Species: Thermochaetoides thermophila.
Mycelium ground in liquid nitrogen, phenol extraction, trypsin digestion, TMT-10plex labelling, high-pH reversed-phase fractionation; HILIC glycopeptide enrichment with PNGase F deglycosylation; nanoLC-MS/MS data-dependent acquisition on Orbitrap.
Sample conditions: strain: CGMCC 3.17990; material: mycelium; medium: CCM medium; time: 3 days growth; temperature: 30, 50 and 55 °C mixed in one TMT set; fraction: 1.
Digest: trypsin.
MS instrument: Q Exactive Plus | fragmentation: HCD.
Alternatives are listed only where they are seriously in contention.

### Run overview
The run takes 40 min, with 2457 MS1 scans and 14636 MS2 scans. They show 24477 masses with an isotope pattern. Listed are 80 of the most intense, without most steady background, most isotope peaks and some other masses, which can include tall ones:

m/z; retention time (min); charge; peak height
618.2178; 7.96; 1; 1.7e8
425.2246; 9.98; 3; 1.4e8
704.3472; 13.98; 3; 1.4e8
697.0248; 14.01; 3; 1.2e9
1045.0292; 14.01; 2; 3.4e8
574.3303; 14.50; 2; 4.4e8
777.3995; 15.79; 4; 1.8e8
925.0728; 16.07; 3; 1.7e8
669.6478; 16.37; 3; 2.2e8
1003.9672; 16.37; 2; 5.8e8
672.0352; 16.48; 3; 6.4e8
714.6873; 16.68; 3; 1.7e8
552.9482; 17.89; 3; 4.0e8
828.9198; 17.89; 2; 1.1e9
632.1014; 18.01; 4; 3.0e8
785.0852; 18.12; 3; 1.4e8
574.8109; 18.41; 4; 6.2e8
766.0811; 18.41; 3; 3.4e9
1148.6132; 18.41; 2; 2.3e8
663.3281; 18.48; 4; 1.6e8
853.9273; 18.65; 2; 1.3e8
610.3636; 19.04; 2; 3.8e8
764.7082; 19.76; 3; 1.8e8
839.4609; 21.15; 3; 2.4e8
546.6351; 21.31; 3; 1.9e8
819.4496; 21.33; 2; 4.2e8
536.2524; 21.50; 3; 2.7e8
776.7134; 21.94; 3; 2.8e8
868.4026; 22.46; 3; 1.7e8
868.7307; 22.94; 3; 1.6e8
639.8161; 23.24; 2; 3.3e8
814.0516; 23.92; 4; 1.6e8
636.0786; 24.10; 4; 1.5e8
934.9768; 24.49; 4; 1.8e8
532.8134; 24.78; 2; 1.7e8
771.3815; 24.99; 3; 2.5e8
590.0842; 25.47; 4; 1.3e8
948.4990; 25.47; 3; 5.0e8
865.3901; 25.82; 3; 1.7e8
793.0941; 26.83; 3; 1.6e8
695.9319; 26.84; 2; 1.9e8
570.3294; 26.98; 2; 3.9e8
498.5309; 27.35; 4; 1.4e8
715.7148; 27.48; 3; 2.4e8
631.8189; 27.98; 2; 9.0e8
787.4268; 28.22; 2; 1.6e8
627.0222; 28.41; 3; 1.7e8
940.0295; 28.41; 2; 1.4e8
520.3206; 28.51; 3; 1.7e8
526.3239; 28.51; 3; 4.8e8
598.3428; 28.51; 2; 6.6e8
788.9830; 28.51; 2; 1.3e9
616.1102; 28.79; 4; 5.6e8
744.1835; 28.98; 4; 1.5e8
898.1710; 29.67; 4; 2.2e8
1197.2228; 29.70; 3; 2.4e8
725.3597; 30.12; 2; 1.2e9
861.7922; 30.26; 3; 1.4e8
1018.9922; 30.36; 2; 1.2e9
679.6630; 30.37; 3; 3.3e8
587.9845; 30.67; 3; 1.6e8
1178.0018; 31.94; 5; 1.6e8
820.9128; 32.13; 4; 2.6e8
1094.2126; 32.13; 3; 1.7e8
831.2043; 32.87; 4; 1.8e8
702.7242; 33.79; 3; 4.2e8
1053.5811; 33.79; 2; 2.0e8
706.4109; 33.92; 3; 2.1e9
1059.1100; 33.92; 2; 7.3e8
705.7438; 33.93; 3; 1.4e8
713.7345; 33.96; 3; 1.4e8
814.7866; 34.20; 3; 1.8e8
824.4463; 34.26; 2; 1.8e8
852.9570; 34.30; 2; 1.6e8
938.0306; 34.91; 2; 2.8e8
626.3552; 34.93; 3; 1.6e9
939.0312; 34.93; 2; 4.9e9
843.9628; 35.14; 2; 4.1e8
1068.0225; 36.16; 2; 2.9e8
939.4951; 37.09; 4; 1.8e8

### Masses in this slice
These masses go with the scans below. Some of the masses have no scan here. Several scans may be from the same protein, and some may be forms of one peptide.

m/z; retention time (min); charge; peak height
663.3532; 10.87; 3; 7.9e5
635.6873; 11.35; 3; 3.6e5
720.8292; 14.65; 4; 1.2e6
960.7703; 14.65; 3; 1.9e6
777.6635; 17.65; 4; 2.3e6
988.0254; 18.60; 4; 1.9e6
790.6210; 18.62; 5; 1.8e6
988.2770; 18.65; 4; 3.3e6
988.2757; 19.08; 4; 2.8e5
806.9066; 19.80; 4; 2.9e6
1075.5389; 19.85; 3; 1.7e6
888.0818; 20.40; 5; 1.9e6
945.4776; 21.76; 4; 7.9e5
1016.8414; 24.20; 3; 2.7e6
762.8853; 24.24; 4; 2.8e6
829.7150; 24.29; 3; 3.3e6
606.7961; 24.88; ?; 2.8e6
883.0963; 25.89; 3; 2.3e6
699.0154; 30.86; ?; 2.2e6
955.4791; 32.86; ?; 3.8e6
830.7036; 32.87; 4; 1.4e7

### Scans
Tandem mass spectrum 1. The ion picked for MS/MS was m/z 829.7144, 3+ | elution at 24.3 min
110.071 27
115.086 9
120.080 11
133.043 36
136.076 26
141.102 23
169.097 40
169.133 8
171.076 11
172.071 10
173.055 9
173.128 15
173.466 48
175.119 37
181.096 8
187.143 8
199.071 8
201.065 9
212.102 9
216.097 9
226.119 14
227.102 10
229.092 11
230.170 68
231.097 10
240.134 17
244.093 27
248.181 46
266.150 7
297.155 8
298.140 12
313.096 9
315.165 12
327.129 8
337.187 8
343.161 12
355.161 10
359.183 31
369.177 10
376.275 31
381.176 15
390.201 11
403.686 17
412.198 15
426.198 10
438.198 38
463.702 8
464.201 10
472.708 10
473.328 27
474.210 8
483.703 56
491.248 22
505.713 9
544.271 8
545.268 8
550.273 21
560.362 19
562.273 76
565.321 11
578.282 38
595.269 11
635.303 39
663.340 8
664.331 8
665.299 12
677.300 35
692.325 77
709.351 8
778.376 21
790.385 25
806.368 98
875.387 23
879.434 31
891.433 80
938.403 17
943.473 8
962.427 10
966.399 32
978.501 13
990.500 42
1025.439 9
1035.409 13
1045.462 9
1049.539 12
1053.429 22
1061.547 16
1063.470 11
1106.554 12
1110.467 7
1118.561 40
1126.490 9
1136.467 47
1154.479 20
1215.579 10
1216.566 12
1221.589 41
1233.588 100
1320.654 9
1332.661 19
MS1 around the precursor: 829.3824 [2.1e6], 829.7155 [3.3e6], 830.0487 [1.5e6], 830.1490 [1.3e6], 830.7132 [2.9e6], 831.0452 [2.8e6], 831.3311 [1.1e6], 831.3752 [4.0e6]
Hits: unknown

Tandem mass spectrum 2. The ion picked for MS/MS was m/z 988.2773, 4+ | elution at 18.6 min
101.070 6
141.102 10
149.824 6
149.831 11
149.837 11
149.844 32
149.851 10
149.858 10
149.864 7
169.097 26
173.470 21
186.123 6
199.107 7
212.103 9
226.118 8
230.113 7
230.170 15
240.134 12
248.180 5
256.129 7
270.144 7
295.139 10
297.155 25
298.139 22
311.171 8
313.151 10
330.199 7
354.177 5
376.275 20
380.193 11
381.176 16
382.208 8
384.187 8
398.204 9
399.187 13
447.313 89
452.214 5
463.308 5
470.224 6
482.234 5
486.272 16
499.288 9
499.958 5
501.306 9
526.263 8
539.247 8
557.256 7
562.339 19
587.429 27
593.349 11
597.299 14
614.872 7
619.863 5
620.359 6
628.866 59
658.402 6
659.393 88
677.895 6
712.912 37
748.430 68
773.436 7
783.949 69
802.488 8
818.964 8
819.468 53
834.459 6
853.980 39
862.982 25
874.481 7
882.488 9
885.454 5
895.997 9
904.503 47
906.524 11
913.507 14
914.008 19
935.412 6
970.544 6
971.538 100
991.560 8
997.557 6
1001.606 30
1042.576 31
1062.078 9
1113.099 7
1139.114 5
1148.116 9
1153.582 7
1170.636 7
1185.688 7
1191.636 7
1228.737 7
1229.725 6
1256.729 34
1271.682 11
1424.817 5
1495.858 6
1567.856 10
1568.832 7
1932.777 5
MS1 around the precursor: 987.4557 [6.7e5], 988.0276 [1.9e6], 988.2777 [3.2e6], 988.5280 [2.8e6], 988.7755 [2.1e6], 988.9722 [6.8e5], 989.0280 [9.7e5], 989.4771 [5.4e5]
Hits: {"[+229.1629]-K[+229.1629]PSTEPSAPAAAASTPAETASPAQTQAPTNPN[+0.9840]AK[+229.1629] with an M+1 precursor": "85%"}
Protein: Eukaryotic translation initiation factor 2A (CTHT_0017410, G0S2J1, Chaetomium thermophilum)
Explained peaks: 101.070 is Q immonium | 141.102 is int(AP-CO) | 169.097 is int(AP) | 199.107 is int(TP) | 212.103 is int(NP) | 230.113 is int(QT) | 230.170 is intact tag | 240.134 is int(APA) | 256.129 is int(PSA) | 270.144 is int(TPA) | 295.139 is int(PTN-H2O) | 297.155 is int(PAQ) | 298.139 is int(PAE) | 311.171 is int(APAA) | 313.151 is int(PTN) | 330.199 is y4²⁺ | 376.275 is y1 | 382.208 is int(PAAAA) | 384.187 is int(SPAQ) | 398.204 is int(PAQT) | 399.187 is int(TPAE) | 447.313 is y2 | 470.224 is int(PAETA) | 486.272 is y7²⁺ | 501.306 is b5²⁺ | 526.263 is int(PAQTQ) | 557.256 is int(PAETAS) | 562.339 is y3 | 587.429 is b1 | 593.349 is b7²⁺ | 597.299 is int(PAQTQA) | 619.863 is b8-H2O²⁺ | 620.359 is b8-NH3²⁺ | 628.866 is b8²⁺ | 659.393 is y4 | 712.912 is b10²⁺ | 748.430 is b11²⁺ | 773.436 is y5 | 783.949 is b12²⁺ | 819.468 is b13²⁺ | 853.980 is b14-H2O²⁺ | 862.982 is b14²⁺ | 874.481 is y6 | 904.503 is b15-H2O²⁺ | 913.507 is b15²⁺ | 914.008 is b15²⁺ 13C | 971.538 is y7 | 997.557 is b17²⁺ | 1001.606 is b5 | 1042.576 is y8 | 1062.078 is b18²⁺ | 1139.114 is b20-H2O²⁺ | 1148.116 is b20²⁺ | 1170.636 is y9 | 1185.688 is b7 | 1191.636 is b21²⁺ | 1228.737 is a8 | 1256.729 is b8 | 1271.682 is y10 | 1424.817 is b10 | 1495.858 is b11

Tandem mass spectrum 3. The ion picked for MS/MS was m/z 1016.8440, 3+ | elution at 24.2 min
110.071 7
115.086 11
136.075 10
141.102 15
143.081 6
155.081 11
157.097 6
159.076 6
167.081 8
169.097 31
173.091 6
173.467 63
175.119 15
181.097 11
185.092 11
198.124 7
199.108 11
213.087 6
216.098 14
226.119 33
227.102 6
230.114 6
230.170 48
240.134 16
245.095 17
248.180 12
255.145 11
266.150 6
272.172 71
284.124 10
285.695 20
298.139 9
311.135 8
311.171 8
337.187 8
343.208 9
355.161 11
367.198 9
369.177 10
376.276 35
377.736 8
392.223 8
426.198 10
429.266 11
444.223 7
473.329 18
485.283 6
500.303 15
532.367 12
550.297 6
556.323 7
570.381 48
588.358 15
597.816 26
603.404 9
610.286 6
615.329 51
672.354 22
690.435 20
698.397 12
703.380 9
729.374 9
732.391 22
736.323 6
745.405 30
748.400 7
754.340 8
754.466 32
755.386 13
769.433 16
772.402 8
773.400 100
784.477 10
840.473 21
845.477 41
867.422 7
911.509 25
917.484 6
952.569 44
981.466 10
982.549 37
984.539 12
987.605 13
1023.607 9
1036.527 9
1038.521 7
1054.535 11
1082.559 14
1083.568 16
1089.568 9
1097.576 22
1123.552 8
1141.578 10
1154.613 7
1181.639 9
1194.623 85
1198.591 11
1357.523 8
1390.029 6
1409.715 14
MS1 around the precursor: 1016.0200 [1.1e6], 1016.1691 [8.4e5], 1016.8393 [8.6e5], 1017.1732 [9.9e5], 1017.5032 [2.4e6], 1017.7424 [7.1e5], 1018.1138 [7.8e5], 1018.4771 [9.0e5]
Hits: {"[+229.1629]-AGAAN[+0.9840]GTPPSSGPSSGINTPN[+0.9840]AAAAAAAAAAPR": "99%"}
Protein: Putative SCP160 protein (CTHT_0044100, G0S906, Chaetomium thermophilum)
Explained peaks: 175.119 is y1 | 230.170 is intact tag | 240.134 is int(AAP) | 255.145 is y2-NH3 | 272.172 is y2 | 284.124 is int(PN[+0.9840]A) | 311.171 is int(AAAP) | 343.208 is y3 | 355.161 is int(PN[+0.9840]AA) | 369.177 is int(PPSS) | 426.198 is int(PPSSG) | 429.266 is b3 | 485.283 is y5 | 500.303 is b4 | 556.323 is y6 | 597.816 is y14²⁺ | 615.329 is b5 | 672.354 is b6 | 698.397 is y8 | 745.405 is a7 | 755.386 is b7-H2O | 769.433 is y9 | 773.400 is b7 | 840.473 is y10 | 911.509 is y11 | 982.549 is y12 | 1036.527 is b10-H2O | 1054.535 is b10 | 1097.576 is y13 | 1123.552 is b11-H2O | 1141.578 is b11 | 1194.623 is y14 | 1198.591 is b12 | 1409.715 is y16

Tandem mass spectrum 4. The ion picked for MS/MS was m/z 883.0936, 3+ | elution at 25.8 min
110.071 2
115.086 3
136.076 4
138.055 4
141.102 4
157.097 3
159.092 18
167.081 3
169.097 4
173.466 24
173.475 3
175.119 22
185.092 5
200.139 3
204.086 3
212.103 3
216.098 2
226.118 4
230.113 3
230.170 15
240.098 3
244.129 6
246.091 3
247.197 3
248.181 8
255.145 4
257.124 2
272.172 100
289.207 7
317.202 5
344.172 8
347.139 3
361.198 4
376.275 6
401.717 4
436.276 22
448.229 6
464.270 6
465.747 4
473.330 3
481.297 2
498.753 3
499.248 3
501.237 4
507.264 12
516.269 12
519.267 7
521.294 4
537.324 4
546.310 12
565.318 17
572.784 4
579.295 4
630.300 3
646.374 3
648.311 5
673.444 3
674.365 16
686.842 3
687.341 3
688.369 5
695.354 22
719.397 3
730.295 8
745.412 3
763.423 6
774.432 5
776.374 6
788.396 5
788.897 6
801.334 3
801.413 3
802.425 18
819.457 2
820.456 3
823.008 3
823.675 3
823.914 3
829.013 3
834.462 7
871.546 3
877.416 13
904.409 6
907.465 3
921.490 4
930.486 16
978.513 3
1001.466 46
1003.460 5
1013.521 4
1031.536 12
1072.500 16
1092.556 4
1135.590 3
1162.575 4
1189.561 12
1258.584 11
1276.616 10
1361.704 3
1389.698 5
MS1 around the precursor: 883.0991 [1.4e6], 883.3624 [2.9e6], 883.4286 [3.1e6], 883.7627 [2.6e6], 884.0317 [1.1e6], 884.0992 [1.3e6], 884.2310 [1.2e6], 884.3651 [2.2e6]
Hits: {"[+229.1629]-TSQQQQTMNLWAPSSSQQDPR": "99%"}
Protein: Pumilio homology domain family member 3 (CTHT_0023280, G0S4R7, Chaetomium thermophilum)
Explained peaks: 141.102 is int(AP-CO) | 157.097 is int(PS-CO) | 159.092 is W immonium | 167.081 is int(PS-H2O) | 169.097 is int(AP) | 175.119 is y1 | 185.092 is int(PS) | 212.103 is int(QT-H2O) | 216.098 is int(SQ) | 230.113 is int(QT) | 230.170 is intact tag | 246.091 is int(MN) | 255.145 is y2-NH3 | 257.124 is int(QQ) | 272.172 is y2 | 347.139 is int(TMN) | 501.237 is y9²⁺ | 546.310 is b3 | 646.374 is a4 | 674.365 is b4 | 774.432 is a5 | 802.425 is b5 | 877.416 is p-NH3³⁺ | 904.409 is y8 | 930.486 is b6 | 1001.466 is y9 | 1013.521 is b7-H2O | 1031.536 is b7 | 1072.500 is y10 | 1162.575 is b8 | 1258.584 is y11 | 1276.616 is b9 | 1361.704 is a10 | 1389.698 is b10

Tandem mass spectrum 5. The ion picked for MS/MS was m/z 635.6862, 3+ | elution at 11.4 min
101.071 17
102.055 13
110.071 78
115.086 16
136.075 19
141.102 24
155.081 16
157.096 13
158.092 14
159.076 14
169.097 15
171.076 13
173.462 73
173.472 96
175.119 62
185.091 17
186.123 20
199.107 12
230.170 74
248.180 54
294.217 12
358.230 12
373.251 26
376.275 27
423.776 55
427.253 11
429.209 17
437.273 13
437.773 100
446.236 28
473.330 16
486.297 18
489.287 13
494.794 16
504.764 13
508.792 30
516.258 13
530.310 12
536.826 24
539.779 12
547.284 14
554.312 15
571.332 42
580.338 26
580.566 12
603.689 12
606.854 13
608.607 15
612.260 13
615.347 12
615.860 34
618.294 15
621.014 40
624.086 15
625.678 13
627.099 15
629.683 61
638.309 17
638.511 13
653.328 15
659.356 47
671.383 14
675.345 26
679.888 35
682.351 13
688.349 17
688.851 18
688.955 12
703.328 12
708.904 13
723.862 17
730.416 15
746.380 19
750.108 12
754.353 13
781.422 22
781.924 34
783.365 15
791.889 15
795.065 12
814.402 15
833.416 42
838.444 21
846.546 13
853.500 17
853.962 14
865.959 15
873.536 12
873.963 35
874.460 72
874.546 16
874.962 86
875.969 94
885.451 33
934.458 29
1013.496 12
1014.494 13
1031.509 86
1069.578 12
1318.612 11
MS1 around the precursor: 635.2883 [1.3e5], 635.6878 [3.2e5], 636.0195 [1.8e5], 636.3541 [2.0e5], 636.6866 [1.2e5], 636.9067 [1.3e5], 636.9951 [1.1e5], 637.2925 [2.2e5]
Hits: {"[+229.1629]-K[+229.1629]ASEPTSAQTPSSR": "99%"}
Protein: Uncharacterized protein (CTHT_0062920, G0SE92, Chaetomium thermophilum)
Explained peaks: 101.071 is Q immonium | 102.055 is E immonium | 158.092 is y1-NH3 | 175.119 is y1 | 230.170 is intact tag | 294.217 is b1²⁺ | 373.251 is b3²⁺ | 429.209 is y4-NH3 | 437.773 is b4²⁺ | 446.236 is y4 | 486.297 is b5²⁺ | 516.258 is y10²⁺ | 536.826 is b6²⁺ | 547.284 is y5 | 571.332 is b7-H2O²⁺ | 580.338 is b7²⁺ | 606.854 is b8-H2O²⁺ | 615.860 is b8²⁺ | 629.683 is p-H2O³⁺ | 671.383 is b9-NH3²⁺ | 675.345 is y6 | 679.888 is b9²⁺ | 730.416 is b10²⁺ | 746.380 is y7 | 833.416 is y8 | 846.546 is a4 | 865.959 is b13²⁺ | 874.546 is b4 | 934.458 is y9 | 1013.496 is y10-H2O | 1014.494 is y10-NH3 | 1031.509 is y10 | 1318.612 is y13

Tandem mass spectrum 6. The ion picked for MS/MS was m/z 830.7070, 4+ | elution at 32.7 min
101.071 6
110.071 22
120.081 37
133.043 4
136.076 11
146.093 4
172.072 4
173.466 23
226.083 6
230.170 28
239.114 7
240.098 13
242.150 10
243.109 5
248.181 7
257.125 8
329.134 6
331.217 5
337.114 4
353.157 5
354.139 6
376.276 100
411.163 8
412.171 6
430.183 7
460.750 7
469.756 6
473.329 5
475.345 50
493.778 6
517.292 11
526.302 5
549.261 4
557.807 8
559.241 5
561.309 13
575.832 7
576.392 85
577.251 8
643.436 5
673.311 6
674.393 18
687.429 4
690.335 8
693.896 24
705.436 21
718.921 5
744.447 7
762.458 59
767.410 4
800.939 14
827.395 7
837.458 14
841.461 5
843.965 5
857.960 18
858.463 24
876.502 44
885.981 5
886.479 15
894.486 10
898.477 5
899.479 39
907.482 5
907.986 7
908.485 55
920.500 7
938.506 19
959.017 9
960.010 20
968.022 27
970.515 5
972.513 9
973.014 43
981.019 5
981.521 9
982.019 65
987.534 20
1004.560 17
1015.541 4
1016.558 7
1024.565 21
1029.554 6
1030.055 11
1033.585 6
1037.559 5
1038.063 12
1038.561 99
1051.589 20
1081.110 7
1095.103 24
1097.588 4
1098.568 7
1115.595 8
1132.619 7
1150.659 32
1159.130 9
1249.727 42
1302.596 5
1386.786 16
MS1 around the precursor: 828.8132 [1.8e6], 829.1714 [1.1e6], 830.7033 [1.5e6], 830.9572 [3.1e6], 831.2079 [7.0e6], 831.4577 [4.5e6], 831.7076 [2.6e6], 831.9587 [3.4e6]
Hits: {"[+229.1629]-TTELYTLVVHPNN[+0.9840]TFLIQQNGETVK[+229.1629] with an M+1 precursor": "50%", "[+229.1629]-TTELYTLVVHPN[+0.9840]NTFLIQQNGETVK[+229.1629] with an M+1 precursor": "40%"}
Protein: Calnexin-like protein (CTHT_0053590, G0SBH4, Chaetomium thermophilum)
Explained peaks (best match): 101.071 is Q immonium | 110.071 is H immonium | 120.081 is F immonium | 136.076 is Y immonium | 172.072 is int(NG) | 230.170 is intact tag | 242.150 is int(IQ) | 243.109 is int(QN) | 257.125 is int(QQ) | 331.217 is b1 | 376.276 is y1 | 475.345 is y2 | 493.778 is y7-H2O²⁺ | 557.807 is y8-H2O²⁺ | 561.309 is b3 | 576.392 is y3 | 674.393 is b4 | 687.429 is y4-H2O | 693.896 is b10²⁺ | 705.436 is y4 | 744.447 is y5-H2O | 762.458 is y5 | 837.458 is b5 | 876.502 is y6 | 898.477 is b14-H2O²⁺ | 907.482 is b14²⁺ | 907.986 is b14²⁺ 13C | 920.500 is b6-H2O | 938.506 is b6 | 972.513 is b15-NH3²⁺ | 973.014 is b15-NH3²⁺ 13C | 981.019 is b15²⁺ | 981.521 is b15²⁺ 13C | 987.534 is y7-NH3 | 1004.560 is y7 | 1033.585 is b7-H2O | 1037.559 is b16²⁺ | 1038.063 is b16²⁺ 13C | 1051.589 is b7 | 1115.595 is y8-NH3 | 1132.619 is y8 | 1150.659 is b8 | 1249.727 is b9 | 1386.786 is b10

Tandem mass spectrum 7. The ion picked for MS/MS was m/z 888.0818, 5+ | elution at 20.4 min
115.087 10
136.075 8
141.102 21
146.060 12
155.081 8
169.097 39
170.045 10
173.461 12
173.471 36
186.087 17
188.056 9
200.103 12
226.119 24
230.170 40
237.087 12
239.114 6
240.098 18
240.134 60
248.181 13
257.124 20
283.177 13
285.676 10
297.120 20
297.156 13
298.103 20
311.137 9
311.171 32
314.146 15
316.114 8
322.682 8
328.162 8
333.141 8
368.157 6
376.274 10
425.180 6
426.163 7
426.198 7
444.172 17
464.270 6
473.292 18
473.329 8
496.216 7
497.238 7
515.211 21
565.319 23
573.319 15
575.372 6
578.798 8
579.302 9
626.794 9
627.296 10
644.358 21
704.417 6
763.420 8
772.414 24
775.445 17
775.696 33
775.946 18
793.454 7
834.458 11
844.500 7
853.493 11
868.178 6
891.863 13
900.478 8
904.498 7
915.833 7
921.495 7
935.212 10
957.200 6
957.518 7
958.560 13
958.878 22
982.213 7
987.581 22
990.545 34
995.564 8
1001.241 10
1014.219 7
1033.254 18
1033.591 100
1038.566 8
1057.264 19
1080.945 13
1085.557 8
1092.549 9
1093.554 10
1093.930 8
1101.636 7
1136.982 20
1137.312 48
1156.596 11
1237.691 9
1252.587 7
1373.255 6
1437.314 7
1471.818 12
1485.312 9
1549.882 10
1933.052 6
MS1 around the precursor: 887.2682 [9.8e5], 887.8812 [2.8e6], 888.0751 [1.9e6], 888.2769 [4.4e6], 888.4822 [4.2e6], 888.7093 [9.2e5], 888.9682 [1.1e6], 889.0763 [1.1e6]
Hits: no confident match

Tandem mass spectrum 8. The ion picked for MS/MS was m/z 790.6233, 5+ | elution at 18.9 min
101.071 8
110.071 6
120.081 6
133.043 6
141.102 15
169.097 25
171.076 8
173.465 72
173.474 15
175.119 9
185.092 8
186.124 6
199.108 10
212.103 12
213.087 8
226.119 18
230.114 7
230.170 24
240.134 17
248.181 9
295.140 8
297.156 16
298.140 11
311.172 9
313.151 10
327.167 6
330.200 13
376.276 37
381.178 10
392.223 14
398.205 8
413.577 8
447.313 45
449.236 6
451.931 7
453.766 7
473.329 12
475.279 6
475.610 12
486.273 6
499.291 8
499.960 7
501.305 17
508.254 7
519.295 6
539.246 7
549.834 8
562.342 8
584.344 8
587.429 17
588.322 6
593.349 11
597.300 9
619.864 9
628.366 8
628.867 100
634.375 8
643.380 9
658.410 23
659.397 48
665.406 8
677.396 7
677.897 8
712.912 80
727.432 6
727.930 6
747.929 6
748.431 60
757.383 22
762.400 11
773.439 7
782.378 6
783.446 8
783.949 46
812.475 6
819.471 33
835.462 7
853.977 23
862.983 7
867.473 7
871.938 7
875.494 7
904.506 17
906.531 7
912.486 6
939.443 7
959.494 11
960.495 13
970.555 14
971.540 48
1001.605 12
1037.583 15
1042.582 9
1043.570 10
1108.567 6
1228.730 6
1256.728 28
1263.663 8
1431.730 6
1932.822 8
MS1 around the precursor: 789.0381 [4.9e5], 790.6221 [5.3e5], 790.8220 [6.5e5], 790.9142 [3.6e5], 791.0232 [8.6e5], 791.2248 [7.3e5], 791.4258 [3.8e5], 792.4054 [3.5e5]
Hits: {"[+229.1629]-K[+229.1629]PSTEPSAPAAAASTPAETASPAQTQAPTNPN[+0.9840]AK[+229.1629]": "99%"}
Protein: Eukaryotic translation initiation factor 2A (CTHT_0017410, G0S2J1, Chaetomium thermophilum)
Explained peaks: 101.071 is Q immonium | 141.102 is int(AP-CO) | 169.097 is int(AP) | 185.092 is int(PS) | 199.108 is int(TP) | 212.103 is int(NP) | 213.087 is int(PN[+0.9840]) | 230.114 is int(QT) | 230.170 is intact tag | 240.134 is int(APA) | 295.140 is int(PTN-H2O) | 297.156 is int(PAQ) | 298.140 is int(PAE) | 311.172 is int(APAA) | 313.151 is int(PTN) | 327.167 is int(SAPA) | 330.200 is y4²⁺ | 376.276 is y1 | 398.205 is int(PAQT) | 447.313 is y2 | 486.273 is y7²⁺ | 501.305 is b5²⁺ | 549.834 is b6²⁺ | 562.342 is y3 | 584.344 is b7-H2O²⁺ | 587.429 is b1 | 593.349 is b7²⁺ | 597.300 is int(PAQTQA) | 619.864 is b8-H2O²⁺ | 628.867 is b8²⁺ | 659.397 is y4 | 677.396 is b9²⁺ | 677.897 is b9²⁺ 13C | 712.912 is b10²⁺ | 748.431 is b11²⁺ | 773.439 is y5 | 783.949 is b12²⁺ | 819.471 is b13²⁺ | 853.977 is b14-H2O²⁺ | 862.983 is b14²⁺ | 904.506 is b15-H2O²⁺ | 971.540 is y7 | 1001.605 is b5 | 1042.582 is y8 | 1228.730 is a8 | 1256.728 is b8

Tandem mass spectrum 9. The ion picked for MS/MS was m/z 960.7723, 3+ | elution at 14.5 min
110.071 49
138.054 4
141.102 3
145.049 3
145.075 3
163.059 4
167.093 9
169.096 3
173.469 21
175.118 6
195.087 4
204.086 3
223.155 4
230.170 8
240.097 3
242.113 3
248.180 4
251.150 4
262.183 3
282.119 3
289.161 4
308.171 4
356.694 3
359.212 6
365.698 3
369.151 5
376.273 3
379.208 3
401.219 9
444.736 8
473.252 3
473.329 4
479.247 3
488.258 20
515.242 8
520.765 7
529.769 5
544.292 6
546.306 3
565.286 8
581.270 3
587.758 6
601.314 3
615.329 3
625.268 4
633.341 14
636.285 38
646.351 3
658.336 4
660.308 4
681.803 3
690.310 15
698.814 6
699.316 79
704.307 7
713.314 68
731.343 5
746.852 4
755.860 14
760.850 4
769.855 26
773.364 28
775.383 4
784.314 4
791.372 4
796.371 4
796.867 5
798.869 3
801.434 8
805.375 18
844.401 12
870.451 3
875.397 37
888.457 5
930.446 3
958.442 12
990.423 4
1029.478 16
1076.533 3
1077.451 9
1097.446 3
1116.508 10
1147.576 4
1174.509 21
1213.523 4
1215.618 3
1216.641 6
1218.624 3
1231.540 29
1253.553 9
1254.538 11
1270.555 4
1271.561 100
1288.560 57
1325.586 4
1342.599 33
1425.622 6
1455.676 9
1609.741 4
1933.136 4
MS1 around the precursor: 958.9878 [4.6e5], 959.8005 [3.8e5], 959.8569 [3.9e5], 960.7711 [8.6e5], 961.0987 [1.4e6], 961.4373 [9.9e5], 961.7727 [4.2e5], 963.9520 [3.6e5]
Hits: {"[+229.1629]-EGGAGGDANASDGHLAPPSDGSAGN[+0.9840]AQNR": "98%"}
Protein: Eukaryotic translation initiation factor 2A (CTHT_0017410, G0S2J1, Chaetomium thermophilum)
Explained peaks: 110.071 is H immonium | 141.102 is int(AP-CO) | 167.093 is int(GH-CO) | 169.096 is int(AP) | 175.118 is y1 | 195.087 is int(GH) | 223.155 is int(HL-CO) | 230.170 is intact tag | 251.150 is int(HL) | 289.161 is y2 | 308.171 is int(GHL) | 359.212 is b1 | 379.208 is int(GHLA) | 473.252 is b3 | 488.258 is y4 | 544.292 is b4 | 587.758 is y12²⁺ | 601.314 is b5 | 636.285 is y13²⁺ | 658.336 is b6 | 660.308 is y6 | 704.307 is b14-H2O²⁺ | 713.314 is b14²⁺ | 731.343 is y7 | 760.850 is b15-H2O²⁺ | 769.855 is b15²⁺ | 773.364 is b7 | 796.371 is b16-H2O²⁺ | 796.867 is y16²⁺ | 805.375 is b16²⁺ | 844.401 is b8 | 875.397 is y9 | 930.446 is a9 | 958.442 is b9 | 990.423 is y10 | 1029.478 is b10 | 1077.451 is y11 | 1116.508 is b11 | 1174.509 is y12 | 1213.523 is b12-H2O | 1231.540 is b12 | 1253.553 is y13-H2O | 1254.538 is y13-NH3 | 1270.555 is b13-H2O | 1271.561 is y13 | 1288.560 is b13 | 1342.599 is y14 | 1425.622 is b14 | 1455.676 is y15 | 1609.741 is b16

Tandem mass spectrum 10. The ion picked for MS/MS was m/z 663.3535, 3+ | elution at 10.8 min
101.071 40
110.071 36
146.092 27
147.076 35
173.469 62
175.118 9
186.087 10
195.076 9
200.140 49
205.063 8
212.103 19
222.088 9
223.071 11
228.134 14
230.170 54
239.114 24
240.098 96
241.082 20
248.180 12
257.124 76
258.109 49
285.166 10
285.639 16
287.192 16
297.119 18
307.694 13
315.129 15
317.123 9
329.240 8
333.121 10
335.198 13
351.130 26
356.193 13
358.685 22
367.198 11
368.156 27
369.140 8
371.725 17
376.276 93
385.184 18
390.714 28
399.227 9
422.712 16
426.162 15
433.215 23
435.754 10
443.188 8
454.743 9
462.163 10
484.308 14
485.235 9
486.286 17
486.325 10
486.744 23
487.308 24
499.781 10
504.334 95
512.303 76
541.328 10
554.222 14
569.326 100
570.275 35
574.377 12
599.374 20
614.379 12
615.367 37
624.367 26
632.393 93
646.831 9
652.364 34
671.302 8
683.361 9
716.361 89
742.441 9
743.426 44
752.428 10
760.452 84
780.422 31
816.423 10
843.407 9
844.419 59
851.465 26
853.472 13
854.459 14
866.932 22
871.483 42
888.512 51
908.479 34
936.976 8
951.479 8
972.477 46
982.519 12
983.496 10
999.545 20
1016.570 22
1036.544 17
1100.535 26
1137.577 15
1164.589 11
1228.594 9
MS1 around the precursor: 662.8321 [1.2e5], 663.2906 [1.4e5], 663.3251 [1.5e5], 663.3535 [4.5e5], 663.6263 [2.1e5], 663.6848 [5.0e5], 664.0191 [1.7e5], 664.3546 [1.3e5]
Hits: {"[+229.1629]-GPQGM[+15.9949]QQQQQQQK[+229.1629]": "99%"}
Protein: PH domain-containing protein (CTHT_0026310, G0S6I2, Chaetomium thermophilum)
Explained peaks: 101.071 is Q immonium | 230.170 is intact tag | 287.192 is b1 | 333.121 is int(QGM[+15.9949]) | 376.276 is y1 | 385.184 is int(QQQ) | 484.308 is a3 | 486.325 is y2-H2O | 487.308 is y2-NH3 | 504.334 is y2 | 512.303 is b3 | 541.328 is a4 | 569.326 is b4 | 614.379 is y3-H2O | 615.367 is y3-NH3 | 632.393 is y3 | 652.364 is b5-CH4SO | 716.361 is b5 | 742.441 is y4-H2O | 743.426 is y4-NH3 | 760.452 is y4 | 780.422 is b6-CH4SO | 816.423 is a6 | 844.419 is b6 | 871.483 is y5-NH3 | 888.512 is y5 | 908.479 is b7-CH4SO | 972.477 is b7 | 999.545 is y6-NH3 | 1016.570 is y6 | 1036.544 is b8-CH4SO | 1100.535 is b8 | 1164.589 is b9-CH4SO | 1228.594 is b9

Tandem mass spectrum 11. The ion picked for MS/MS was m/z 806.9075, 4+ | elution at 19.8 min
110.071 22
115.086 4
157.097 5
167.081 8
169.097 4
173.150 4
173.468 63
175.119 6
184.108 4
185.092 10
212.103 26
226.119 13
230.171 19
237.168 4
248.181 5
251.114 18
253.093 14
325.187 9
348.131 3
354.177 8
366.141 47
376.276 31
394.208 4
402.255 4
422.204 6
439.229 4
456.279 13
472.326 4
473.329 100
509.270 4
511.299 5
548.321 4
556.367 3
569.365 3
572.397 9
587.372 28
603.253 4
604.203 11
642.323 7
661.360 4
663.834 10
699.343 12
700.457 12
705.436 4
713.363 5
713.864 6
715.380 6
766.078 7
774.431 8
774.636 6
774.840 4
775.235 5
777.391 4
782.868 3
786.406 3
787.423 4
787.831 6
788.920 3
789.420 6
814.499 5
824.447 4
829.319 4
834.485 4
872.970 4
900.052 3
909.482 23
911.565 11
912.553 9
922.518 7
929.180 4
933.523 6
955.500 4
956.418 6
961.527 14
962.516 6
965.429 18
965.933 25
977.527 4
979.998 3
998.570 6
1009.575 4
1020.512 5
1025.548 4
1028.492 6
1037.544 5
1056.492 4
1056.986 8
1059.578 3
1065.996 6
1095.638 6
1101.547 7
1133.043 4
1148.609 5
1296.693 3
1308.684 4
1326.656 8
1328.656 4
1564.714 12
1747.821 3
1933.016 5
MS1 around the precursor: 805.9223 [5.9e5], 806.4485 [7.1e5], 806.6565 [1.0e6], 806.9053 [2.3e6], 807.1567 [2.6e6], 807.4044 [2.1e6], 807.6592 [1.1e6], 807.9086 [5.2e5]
Hits: {"[+42.0106]-AHDPGTVRPQPQPSSC[+57.0215]GDISPSPNINPK[+229.1629]": "90%"}
Protein: Major facilitator superfamily (MFS) profile domain-containing protein (CTHT_0053030, G0SDU5, Chaetomium thermophilum)
Explained peaks: 110.071 is H immonium | 157.097 is int(PS-CO) | 167.081 is int(PS-H2O) | 184.108 is int(PN-CO) | 185.092 is int(PS) | 212.103 is int(PN) | 226.119 is int(PQ) | 230.171 is intact tag | 237.168 is y2²⁺ | 251.114 is b2 | 253.093 is int(HD) | 325.187 is int(PNI) | 348.131 is b3-H2O | 354.177 is int(QPQ) | 366.141 is b3 | 376.276 is y1 | 439.229 is int(PNIN) | 456.279 is y6²⁺ | 473.329 is y2 | 509.270 is int(PSPNI) | 511.299 is int(PGTVR) | 548.321 is y8²⁺ | 569.365 is y3-H2O | 587.372 is y3 | 603.253 is b6-H2O | 604.203 is int(PSSC[+57.0215]GD) | 663.834 is b12²⁺ | 700.457 is y4 | 814.499 is y5 | 956.418 is b18-H2O²⁺ | 965.429 is b18²⁺ | 965.933 is b18²⁺ 13C | 1056.492 is b20-H2O²⁺ | 1056.986 is b20-H2O²⁺ 13C | 1095.638 is y8 | 1101.547 is b10 | 1326.656 is b12

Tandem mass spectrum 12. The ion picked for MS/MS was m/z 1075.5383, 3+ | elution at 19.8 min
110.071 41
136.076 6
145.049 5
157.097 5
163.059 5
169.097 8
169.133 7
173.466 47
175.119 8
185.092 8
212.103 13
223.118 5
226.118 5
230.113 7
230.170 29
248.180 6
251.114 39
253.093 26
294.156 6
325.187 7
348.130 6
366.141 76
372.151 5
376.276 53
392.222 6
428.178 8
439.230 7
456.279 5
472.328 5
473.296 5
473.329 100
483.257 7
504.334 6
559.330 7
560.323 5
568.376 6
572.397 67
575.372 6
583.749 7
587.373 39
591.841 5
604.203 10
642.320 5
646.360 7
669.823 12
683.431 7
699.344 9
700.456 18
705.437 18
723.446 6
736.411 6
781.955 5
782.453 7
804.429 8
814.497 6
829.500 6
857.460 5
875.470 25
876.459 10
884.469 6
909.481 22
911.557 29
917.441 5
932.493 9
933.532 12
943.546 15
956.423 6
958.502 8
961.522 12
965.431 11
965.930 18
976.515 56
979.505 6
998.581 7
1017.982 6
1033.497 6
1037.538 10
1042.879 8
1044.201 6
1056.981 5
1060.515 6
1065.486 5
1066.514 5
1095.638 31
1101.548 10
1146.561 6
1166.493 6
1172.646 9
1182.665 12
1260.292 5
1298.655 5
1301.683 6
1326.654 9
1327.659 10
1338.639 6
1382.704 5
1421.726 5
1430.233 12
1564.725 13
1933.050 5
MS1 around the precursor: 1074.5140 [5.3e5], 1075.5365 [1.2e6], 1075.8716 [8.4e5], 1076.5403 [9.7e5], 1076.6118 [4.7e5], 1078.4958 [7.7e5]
The same neutral mass as scan 11, at another charge and at about the same time. Recurring here: that scan's b18²⁺, y1, y2, y3, y4, y5, y6²⁺ and y8.
Hits: {"[+42.0106]-AHDPGTVRPQPQPSSC[+57.0215]GDISPSPNINPK[+229.1629]": "99%"}
Protein: Major facilitator superfamily (MFS) profile domain-containing protein (CTHT_0053030, G0SDU5, Chaetomium thermophilum)
Explained peaks: 110.071 is H immonium | 157.097 is int(PS-CO) | 185.092 is int(PS) | 212.103 is int(PN) | 223.118 is a2 | 226.118 is int(PQ) | 230.170 is intact tag | 251.114 is b2 | 253.093 is int(HD) | 325.187 is int(PNI) | 348.130 is b3-H2O | 366.141 is b3 | 376.276 is y1 | 439.230 is int(PNIN) | 456.279 is y6²⁺ | 473.329 is y2 | 587.373 is y3 | 591.841 is y9²⁺ | 604.203 is int(PSSC[+57.0215]GD) | 683.431 is y4-NH3 | 700.456 is y4 | 814.497 is y5 | 911.557 is y6 | 956.423 is b18-H2O²⁺ | 965.431 is b18²⁺ | 965.930 is b18²⁺ 13C | 998.581 is y7 | 1056.981 is b20-NH3²⁺ | 1065.486 is b20²⁺ | 1095.638 is y8 | 1101.548 is b10 | 1182.665 is y9 | 1298.655 is a12 | 1326.654 is b12 | 1327.659 is b12 13C | 1421.726 is y25-NH3²⁺ | 1430.233 is y25²⁺

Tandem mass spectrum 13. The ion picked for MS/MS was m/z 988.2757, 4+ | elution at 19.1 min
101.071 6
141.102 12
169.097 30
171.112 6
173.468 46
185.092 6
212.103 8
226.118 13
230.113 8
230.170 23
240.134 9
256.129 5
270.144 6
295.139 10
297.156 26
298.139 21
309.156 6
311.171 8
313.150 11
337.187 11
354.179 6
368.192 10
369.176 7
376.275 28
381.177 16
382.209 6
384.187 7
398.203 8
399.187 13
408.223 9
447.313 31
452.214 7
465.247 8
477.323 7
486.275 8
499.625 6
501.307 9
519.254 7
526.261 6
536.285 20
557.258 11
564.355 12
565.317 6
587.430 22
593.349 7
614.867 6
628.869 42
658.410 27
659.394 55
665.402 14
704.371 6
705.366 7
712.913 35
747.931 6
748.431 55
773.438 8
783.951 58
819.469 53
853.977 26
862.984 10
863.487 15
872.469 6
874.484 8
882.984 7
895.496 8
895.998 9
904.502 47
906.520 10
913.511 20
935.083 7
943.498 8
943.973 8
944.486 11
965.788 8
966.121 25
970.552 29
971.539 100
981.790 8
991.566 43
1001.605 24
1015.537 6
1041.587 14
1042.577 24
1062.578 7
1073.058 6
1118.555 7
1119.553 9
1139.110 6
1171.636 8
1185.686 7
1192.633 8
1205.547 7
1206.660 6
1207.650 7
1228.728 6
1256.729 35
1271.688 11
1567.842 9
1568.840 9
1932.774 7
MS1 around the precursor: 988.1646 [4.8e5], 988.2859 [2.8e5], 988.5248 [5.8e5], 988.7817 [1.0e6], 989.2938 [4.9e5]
Hits: {"[+229.1629]-K[+229.1629]PSTEPSAPAAAASTPAETASPAQTQAPTNPN[+0.9840]AK[+229.1629] with an M+1 precursor": "85%"}
Protein: Eukaryotic translation initiation factor 2A (CTHT_0017410, G0S2J1, Chaetomium thermophilum)
Explained peaks: 101.071 is Q immonium | 141.102 is int(AP-CO) | 169.097 is int(AP) | 185.092 is int(PS) | 212.103 is int(NP) | 230.113 is int(QT) | 230.170 is intact tag | 240.134 is int(APA) | 256.129 is int(PSA) | 270.144 is int(TPA) | 295.139 is int(PTN-H2O) | 297.156 is int(PAQ) | 298.139 is int(PAE) | 311.171 is int(APAA) | 313.150 is int(PTN) | 376.275 is y1 | 382.209 is int(PAAAA) | 384.187 is int(SPAQ) | 398.203 is int(PAQT) | 399.187 is int(TPAE) | 447.313 is y2 | 486.275 is y7²⁺ | 501.307 is b5²⁺ | 526.261 is int(PAQTQ) | 557.258 is int(PAETAS) | 587.430 is b1 | 593.349 is b7²⁺ | 628.869 is b8²⁺ | 659.394 is y4 | 712.913 is b10²⁺ | 748.431 is b11²⁺ | 773.438 is y5 | 783.951 is b12²⁺ | 819.469 is b13²⁺ | 853.977 is b14-H2O²⁺ | 862.984 is b14²⁺ | 863.487 is b14²⁺ 13C | 874.484 is y6 | 904.502 is b15-H2O²⁺ | 913.511 is b15²⁺ | 971.539 is y7 | 1001.605 is b5 | 1042.577 is y8 | 1139.110 is b20-H2O²⁺ | 1185.686 is b7 | 1228.728 is a8 | 1256.729 is b8 | 1271.688 is y10 | 1567.842 is y13 | 1568.840 is y13 13C

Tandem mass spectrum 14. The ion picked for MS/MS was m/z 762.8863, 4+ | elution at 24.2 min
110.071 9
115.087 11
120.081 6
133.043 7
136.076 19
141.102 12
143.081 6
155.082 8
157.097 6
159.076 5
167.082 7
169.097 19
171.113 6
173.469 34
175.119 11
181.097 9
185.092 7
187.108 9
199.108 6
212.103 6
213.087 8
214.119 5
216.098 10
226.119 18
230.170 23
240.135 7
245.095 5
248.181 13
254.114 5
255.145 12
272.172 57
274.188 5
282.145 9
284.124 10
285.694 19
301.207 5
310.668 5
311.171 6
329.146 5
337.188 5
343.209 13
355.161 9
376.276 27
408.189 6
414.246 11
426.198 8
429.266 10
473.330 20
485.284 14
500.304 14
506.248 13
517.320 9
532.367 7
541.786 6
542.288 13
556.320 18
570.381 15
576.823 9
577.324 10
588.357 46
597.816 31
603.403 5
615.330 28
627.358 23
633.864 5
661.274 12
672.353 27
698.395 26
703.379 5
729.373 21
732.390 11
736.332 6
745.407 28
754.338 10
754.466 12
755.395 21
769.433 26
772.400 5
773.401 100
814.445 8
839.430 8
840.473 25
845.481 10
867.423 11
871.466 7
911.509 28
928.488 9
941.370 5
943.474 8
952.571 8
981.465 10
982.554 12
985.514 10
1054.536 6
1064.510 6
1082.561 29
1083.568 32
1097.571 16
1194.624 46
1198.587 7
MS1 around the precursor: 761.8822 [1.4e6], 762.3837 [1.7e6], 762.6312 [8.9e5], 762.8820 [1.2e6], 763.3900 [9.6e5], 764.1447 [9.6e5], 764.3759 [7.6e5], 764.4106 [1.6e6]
Same neutral mass as scan 3, at another charge and at about the same time. The peaks in common include that scan's y6, y8, y9, y10, y11, y13, y14 and y14²⁺.
Hits: {"[+229.1629]-AGAAN[+0.9840]GTPPSSGPSSGINTPN[+0.9840]AAAAAAAAAAPR": "99%"}
Protein: Putative SCP160 protein (CTHT_0044100, G0S906, Chaetomium thermophilum)
Explained peaks: 115.087 is int(AA-CO) | 141.102 is int(AP-CO) | 143.081 is int(AA) | 155.082 is int(GP) | 157.097 is int(PS-CO) | 159.076 is int(GT) | 167.082 is int(PS-H2O) | 169.097 is int(AP) | 171.113 is int(GI) | 175.119 is y1 | 181.097 is int(TP-H2O) | 185.092 is int(PS) | 199.108 is int(TP) | 213.087 is int(PN[+0.9840]) | 214.119 is int(AAA) | 216.098 is int(NT) | 230.170 is intact tag | 240.135 is int(AAP) | 255.145 is y2-NH3 | 272.172 is y2 | 282.145 is int(PPS) | 284.124 is int(PN[+0.9840]A) | 301.207 is b1 | 311.171 is int(AAAP) | 329.146 is int(PSSG) | 343.209 is y3 | 355.161 is int(PN[+0.9840]AA) | 414.246 is y4 | 426.198 is int(PPSSG) | 429.266 is b3 | 485.284 is y5 | 500.304 is b4 | 556.320 is y6 | 597.816 is y14²⁺ | 615.330 is b5 | 627.358 is y7 | 672.353 is b6 | 698.395 is y8 | 745.407 is a7 | 755.395 is b7-H2O | 769.433 is y9 | 773.401 is b7 | 840.473 is y10 | 911.509 is y11 | 1054.536 is b10 | 1097.571 is y13 | 1194.624 is y14 | 1198.587 is b12

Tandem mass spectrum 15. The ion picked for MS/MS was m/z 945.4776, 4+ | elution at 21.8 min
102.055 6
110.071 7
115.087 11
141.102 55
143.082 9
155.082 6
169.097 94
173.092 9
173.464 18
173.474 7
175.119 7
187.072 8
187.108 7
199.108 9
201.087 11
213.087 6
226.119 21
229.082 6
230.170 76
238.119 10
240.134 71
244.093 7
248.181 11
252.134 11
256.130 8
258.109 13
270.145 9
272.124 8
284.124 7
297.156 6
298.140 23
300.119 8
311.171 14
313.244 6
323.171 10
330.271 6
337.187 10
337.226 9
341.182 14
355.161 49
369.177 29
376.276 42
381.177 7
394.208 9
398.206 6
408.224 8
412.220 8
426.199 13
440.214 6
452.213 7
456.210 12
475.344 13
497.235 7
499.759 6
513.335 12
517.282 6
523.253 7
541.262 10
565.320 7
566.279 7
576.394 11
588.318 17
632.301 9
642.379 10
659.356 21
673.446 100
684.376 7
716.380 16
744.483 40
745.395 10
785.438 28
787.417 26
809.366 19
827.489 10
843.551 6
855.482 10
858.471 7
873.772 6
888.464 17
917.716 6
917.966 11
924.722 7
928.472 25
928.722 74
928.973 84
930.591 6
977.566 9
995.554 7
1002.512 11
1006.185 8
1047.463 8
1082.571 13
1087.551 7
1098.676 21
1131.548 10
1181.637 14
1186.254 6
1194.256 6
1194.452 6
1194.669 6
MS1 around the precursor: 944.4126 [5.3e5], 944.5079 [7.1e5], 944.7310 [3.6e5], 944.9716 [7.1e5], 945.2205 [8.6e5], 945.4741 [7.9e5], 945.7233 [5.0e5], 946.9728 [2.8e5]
Hits: {"[+229.1629]-EGTAAGATNEQDNEASVTANNSGSATPASVAPTVK[+229.1629] with an M+3 precursor": "75%", "[+229.1629]-EGTAAGATNEQDNEASVTANN[+0.9840]SGSATPASVAPTVK[+229.1629] with an M+2 precursor": "5%", "[+229.1629]-EGTAAGATNEQDNEASVTAN[+0.9840]NSGSATPASVAPTVK[+229.1629] with an M+2 precursor": "5%"}
Protein: tRNA (adenine(58)-N(1))-methyltransferase catalytic subunit TRM61 (CTHT_0064980, G0SG44, Chaetomium thermophilum)
Explained peaks (best match): 102.055 is E immonium | 230.170 is intact tag | 238.119 is int(PAS-H2O) | 252.134 is int(ATP-H2O) | 256.130 is int(PAS) | 270.145 is int(ATP) | 337.226 is y4²⁺ | 341.182 is int(ATPA) | 376.276 is y1 | 475.344 is y2 | 517.282 is b3 | 576.394 is y3 | 588.318 is b4 | 659.356 is b5 | 673.446 is y4 | 716.380 is b6 | 744.483 is y5 | 787.417 is b7 | 843.551 is y6 | 888.464 is b8 | 930.591 is y7 | 1002.512 is b9 | 1098.676 is y9 | 1131.548 is b10

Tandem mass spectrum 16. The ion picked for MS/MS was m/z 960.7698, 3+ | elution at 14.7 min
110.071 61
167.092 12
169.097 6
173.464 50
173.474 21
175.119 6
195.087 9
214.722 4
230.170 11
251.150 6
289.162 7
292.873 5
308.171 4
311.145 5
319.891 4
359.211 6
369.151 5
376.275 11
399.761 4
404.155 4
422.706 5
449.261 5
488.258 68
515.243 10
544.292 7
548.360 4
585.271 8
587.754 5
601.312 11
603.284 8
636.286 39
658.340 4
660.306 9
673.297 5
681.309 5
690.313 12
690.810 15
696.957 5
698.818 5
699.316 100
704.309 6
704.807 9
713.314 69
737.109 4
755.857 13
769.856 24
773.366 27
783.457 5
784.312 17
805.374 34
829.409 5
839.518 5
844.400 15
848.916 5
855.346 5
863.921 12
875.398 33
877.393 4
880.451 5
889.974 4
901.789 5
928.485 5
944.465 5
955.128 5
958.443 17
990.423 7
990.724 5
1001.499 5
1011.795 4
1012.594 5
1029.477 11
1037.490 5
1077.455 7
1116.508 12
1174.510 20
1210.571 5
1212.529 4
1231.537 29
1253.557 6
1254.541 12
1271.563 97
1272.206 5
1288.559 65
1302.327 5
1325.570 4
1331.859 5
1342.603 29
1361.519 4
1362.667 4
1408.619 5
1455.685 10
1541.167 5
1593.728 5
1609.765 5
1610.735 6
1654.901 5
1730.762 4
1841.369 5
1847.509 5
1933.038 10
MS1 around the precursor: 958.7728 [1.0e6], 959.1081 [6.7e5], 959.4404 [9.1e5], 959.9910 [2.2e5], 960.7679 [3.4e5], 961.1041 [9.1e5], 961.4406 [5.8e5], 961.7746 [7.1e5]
Same precursor as scan 9 and at about the same time. Shared peaks include scan 9's y10, y11, y12, y12²⁺, y13, y13²⁺, y14 and y15.
Hits: {"[+229.1629]-EGGAGGDANASDGHLAPPSDGSAGN[+0.9840]AQNR": "98%"}
Protein: Eukaryotic translation initiation factor 2A (CTHT_0017410, G0S2J1, Chaetomium thermophilum)
Explained peaks: 110.071 is H immonium | 167.092 is int(GH-CO) | 169.097 is int(AP) | 175.119 is y1 | 195.087 is int(GH) | 230.170 is intact tag | 251.150 is int(HL) | 289.162 is y2 | 308.171 is int(GHL) | 359.211 is b1 | 488.258 is y4 | 544.292 is b4 | 587.754 is y12²⁺ | 601.312 is b5 | 603.284 is y5 | 636.286 is y13²⁺ | 658.340 is b6 | 660.306 is y6 | 704.309 is b14-H2O²⁺ | 704.807 is b14-NH3²⁺ | 713.314 is b14²⁺ | 769.856 is b15²⁺ | 773.366 is b7 | 805.374 is b16²⁺ | 844.400 is b8 | 875.398 is y9 | 958.443 is b9 | 990.423 is y10 | 1029.477 is b10 | 1077.455 is y11 | 1116.508 is b11 | 1174.510 is y12 | 1231.537 is b12 | 1253.557 is y13-H2O | 1254.541 is y13-NH3 | 1271.563 is y13 | 1288.559 is b13 | 1325.570 is y14-NH3 | 1342.603 is y14 | 1455.685 is y15

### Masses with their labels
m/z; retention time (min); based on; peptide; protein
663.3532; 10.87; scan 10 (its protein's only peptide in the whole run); [+229.1629]-GPQGM[+15.9949]QQQQQQQK[+229.1629]; PH domain-containing protein (G0S6I2) (rests on one peptide)
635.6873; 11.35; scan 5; [+229.1629]-K[+229.1629]ASEPTSAQTPSSR; Uncharacterized protein (G0SE92)
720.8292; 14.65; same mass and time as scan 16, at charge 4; [+229.1629]-EGGAGGDANASDGHLAPPSDGSAGN[+0.9840]AQNR; Eukaryotic translation initiation factor 2A (G0S2J1)
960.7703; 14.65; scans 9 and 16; [+229.1629]-EGGAGGDANASDGHLAPPSDGSAGN[+0.9840]AQNR; Eukaryotic translation initiation factor 2A (G0S2J1)
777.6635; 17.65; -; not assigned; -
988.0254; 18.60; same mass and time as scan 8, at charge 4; [+229.1629]-K[+229.1629]PSTEPSAPAAAASTPAETASPAQTQAPTNPN[+0.9840]AK[+229.1629]; Eukaryotic translation initiation factor 2A (G0S2J1)
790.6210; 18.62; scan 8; [+229.1629]-K[+229.1629]PSTEPSAPAAAASTPAETASPAQTQAPTNPN[+0.9840]AK[+229.1629]; Eukaryotic translation initiation factor 2A (G0S2J1)
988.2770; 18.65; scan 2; [+229.1629]-K[+229.1629]PSTEPSAPAAAASTPAETASPAQTQAPTNPN[+0.9840]AK[+229.1629] with an M+1 precursor; Eukaryotic translation initiation factor 2A (G0S2J1)
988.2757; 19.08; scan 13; [+229.1629]-K[+229.1629]PSTEPSAPAAAASTPAETASPAQTQAPTNPN[+0.9840]AK[+229.1629] with an M+1 precursor; Eukaryotic translation initiation factor 2A (G0S2J1)
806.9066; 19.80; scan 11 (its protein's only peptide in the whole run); [+42.0106]-AHDPGTVRPQPQPSSC[+57.0215]GDISPSPNINPK[+229.1629]; Major facilitator superfamily (MFS) profile domain-containing protein (G0SDU5) (rests on one peptide)
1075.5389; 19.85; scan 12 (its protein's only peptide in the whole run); [+42.0106]-AHDPGTVRPQPQPSSC[+57.0215]GDISPSPNINPK[+229.1629]; Major facilitator superfamily (MFS) profile domain-containing protein (G0SDU5) (rests on one peptide)
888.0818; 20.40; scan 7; not assigned; -
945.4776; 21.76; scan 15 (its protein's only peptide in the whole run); [+229.1629]-EGTAAGATNEQDNEASVTANNSGSATPASVAPTVK[+229.1629] with an M+3 precursor (uncertain); tRNA (adenine(58)-N(1))-methyltransferase catalytic subunit TRM61 (G0SG44) (rests on one peptide)
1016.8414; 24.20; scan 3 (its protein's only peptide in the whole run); [+229.1629]-AGAAN[+0.9840]GTPPSSGPSSGINTPN[+0.9840]AAAAAAAAAAPR; Putative SCP160 protein (G0S906) (rests on one peptide)
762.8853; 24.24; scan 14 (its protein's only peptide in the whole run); [+229.1629]-AGAAN[+0.9840]GTPPSSGPSSGINTPN[+0.9840]AAAAAAAAAAPR; Putative SCP160 protein (G0S906) (rests on one peptide)
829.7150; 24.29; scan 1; not assigned; -
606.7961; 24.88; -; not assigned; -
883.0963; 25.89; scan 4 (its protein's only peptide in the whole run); [+229.1629]-TSQQQQTMNLWAPSSSQQDPR; Pumilio homology domain family member 3 (G0S4R7) (rests on one peptide)
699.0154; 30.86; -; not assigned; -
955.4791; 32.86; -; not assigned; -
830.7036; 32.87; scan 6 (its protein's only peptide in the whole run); [+229.1629]-TTELYTLVVHPNN[+0.9840]TFLIQQNGETVK[+229.1629] with an M+1 precursor (uncertain); Calnexin-like protein (G0SBH4) (rests on one peptide)

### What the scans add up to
- Scans 2, 8, 9, 13 and 16: 2 peptides of Eukaryotic translation initiation factor 2A (CTHT_0017410, G0S2J1, Chaetomium thermophilum). These scans cover residues 536-564 and 591-624 of its 677 residues.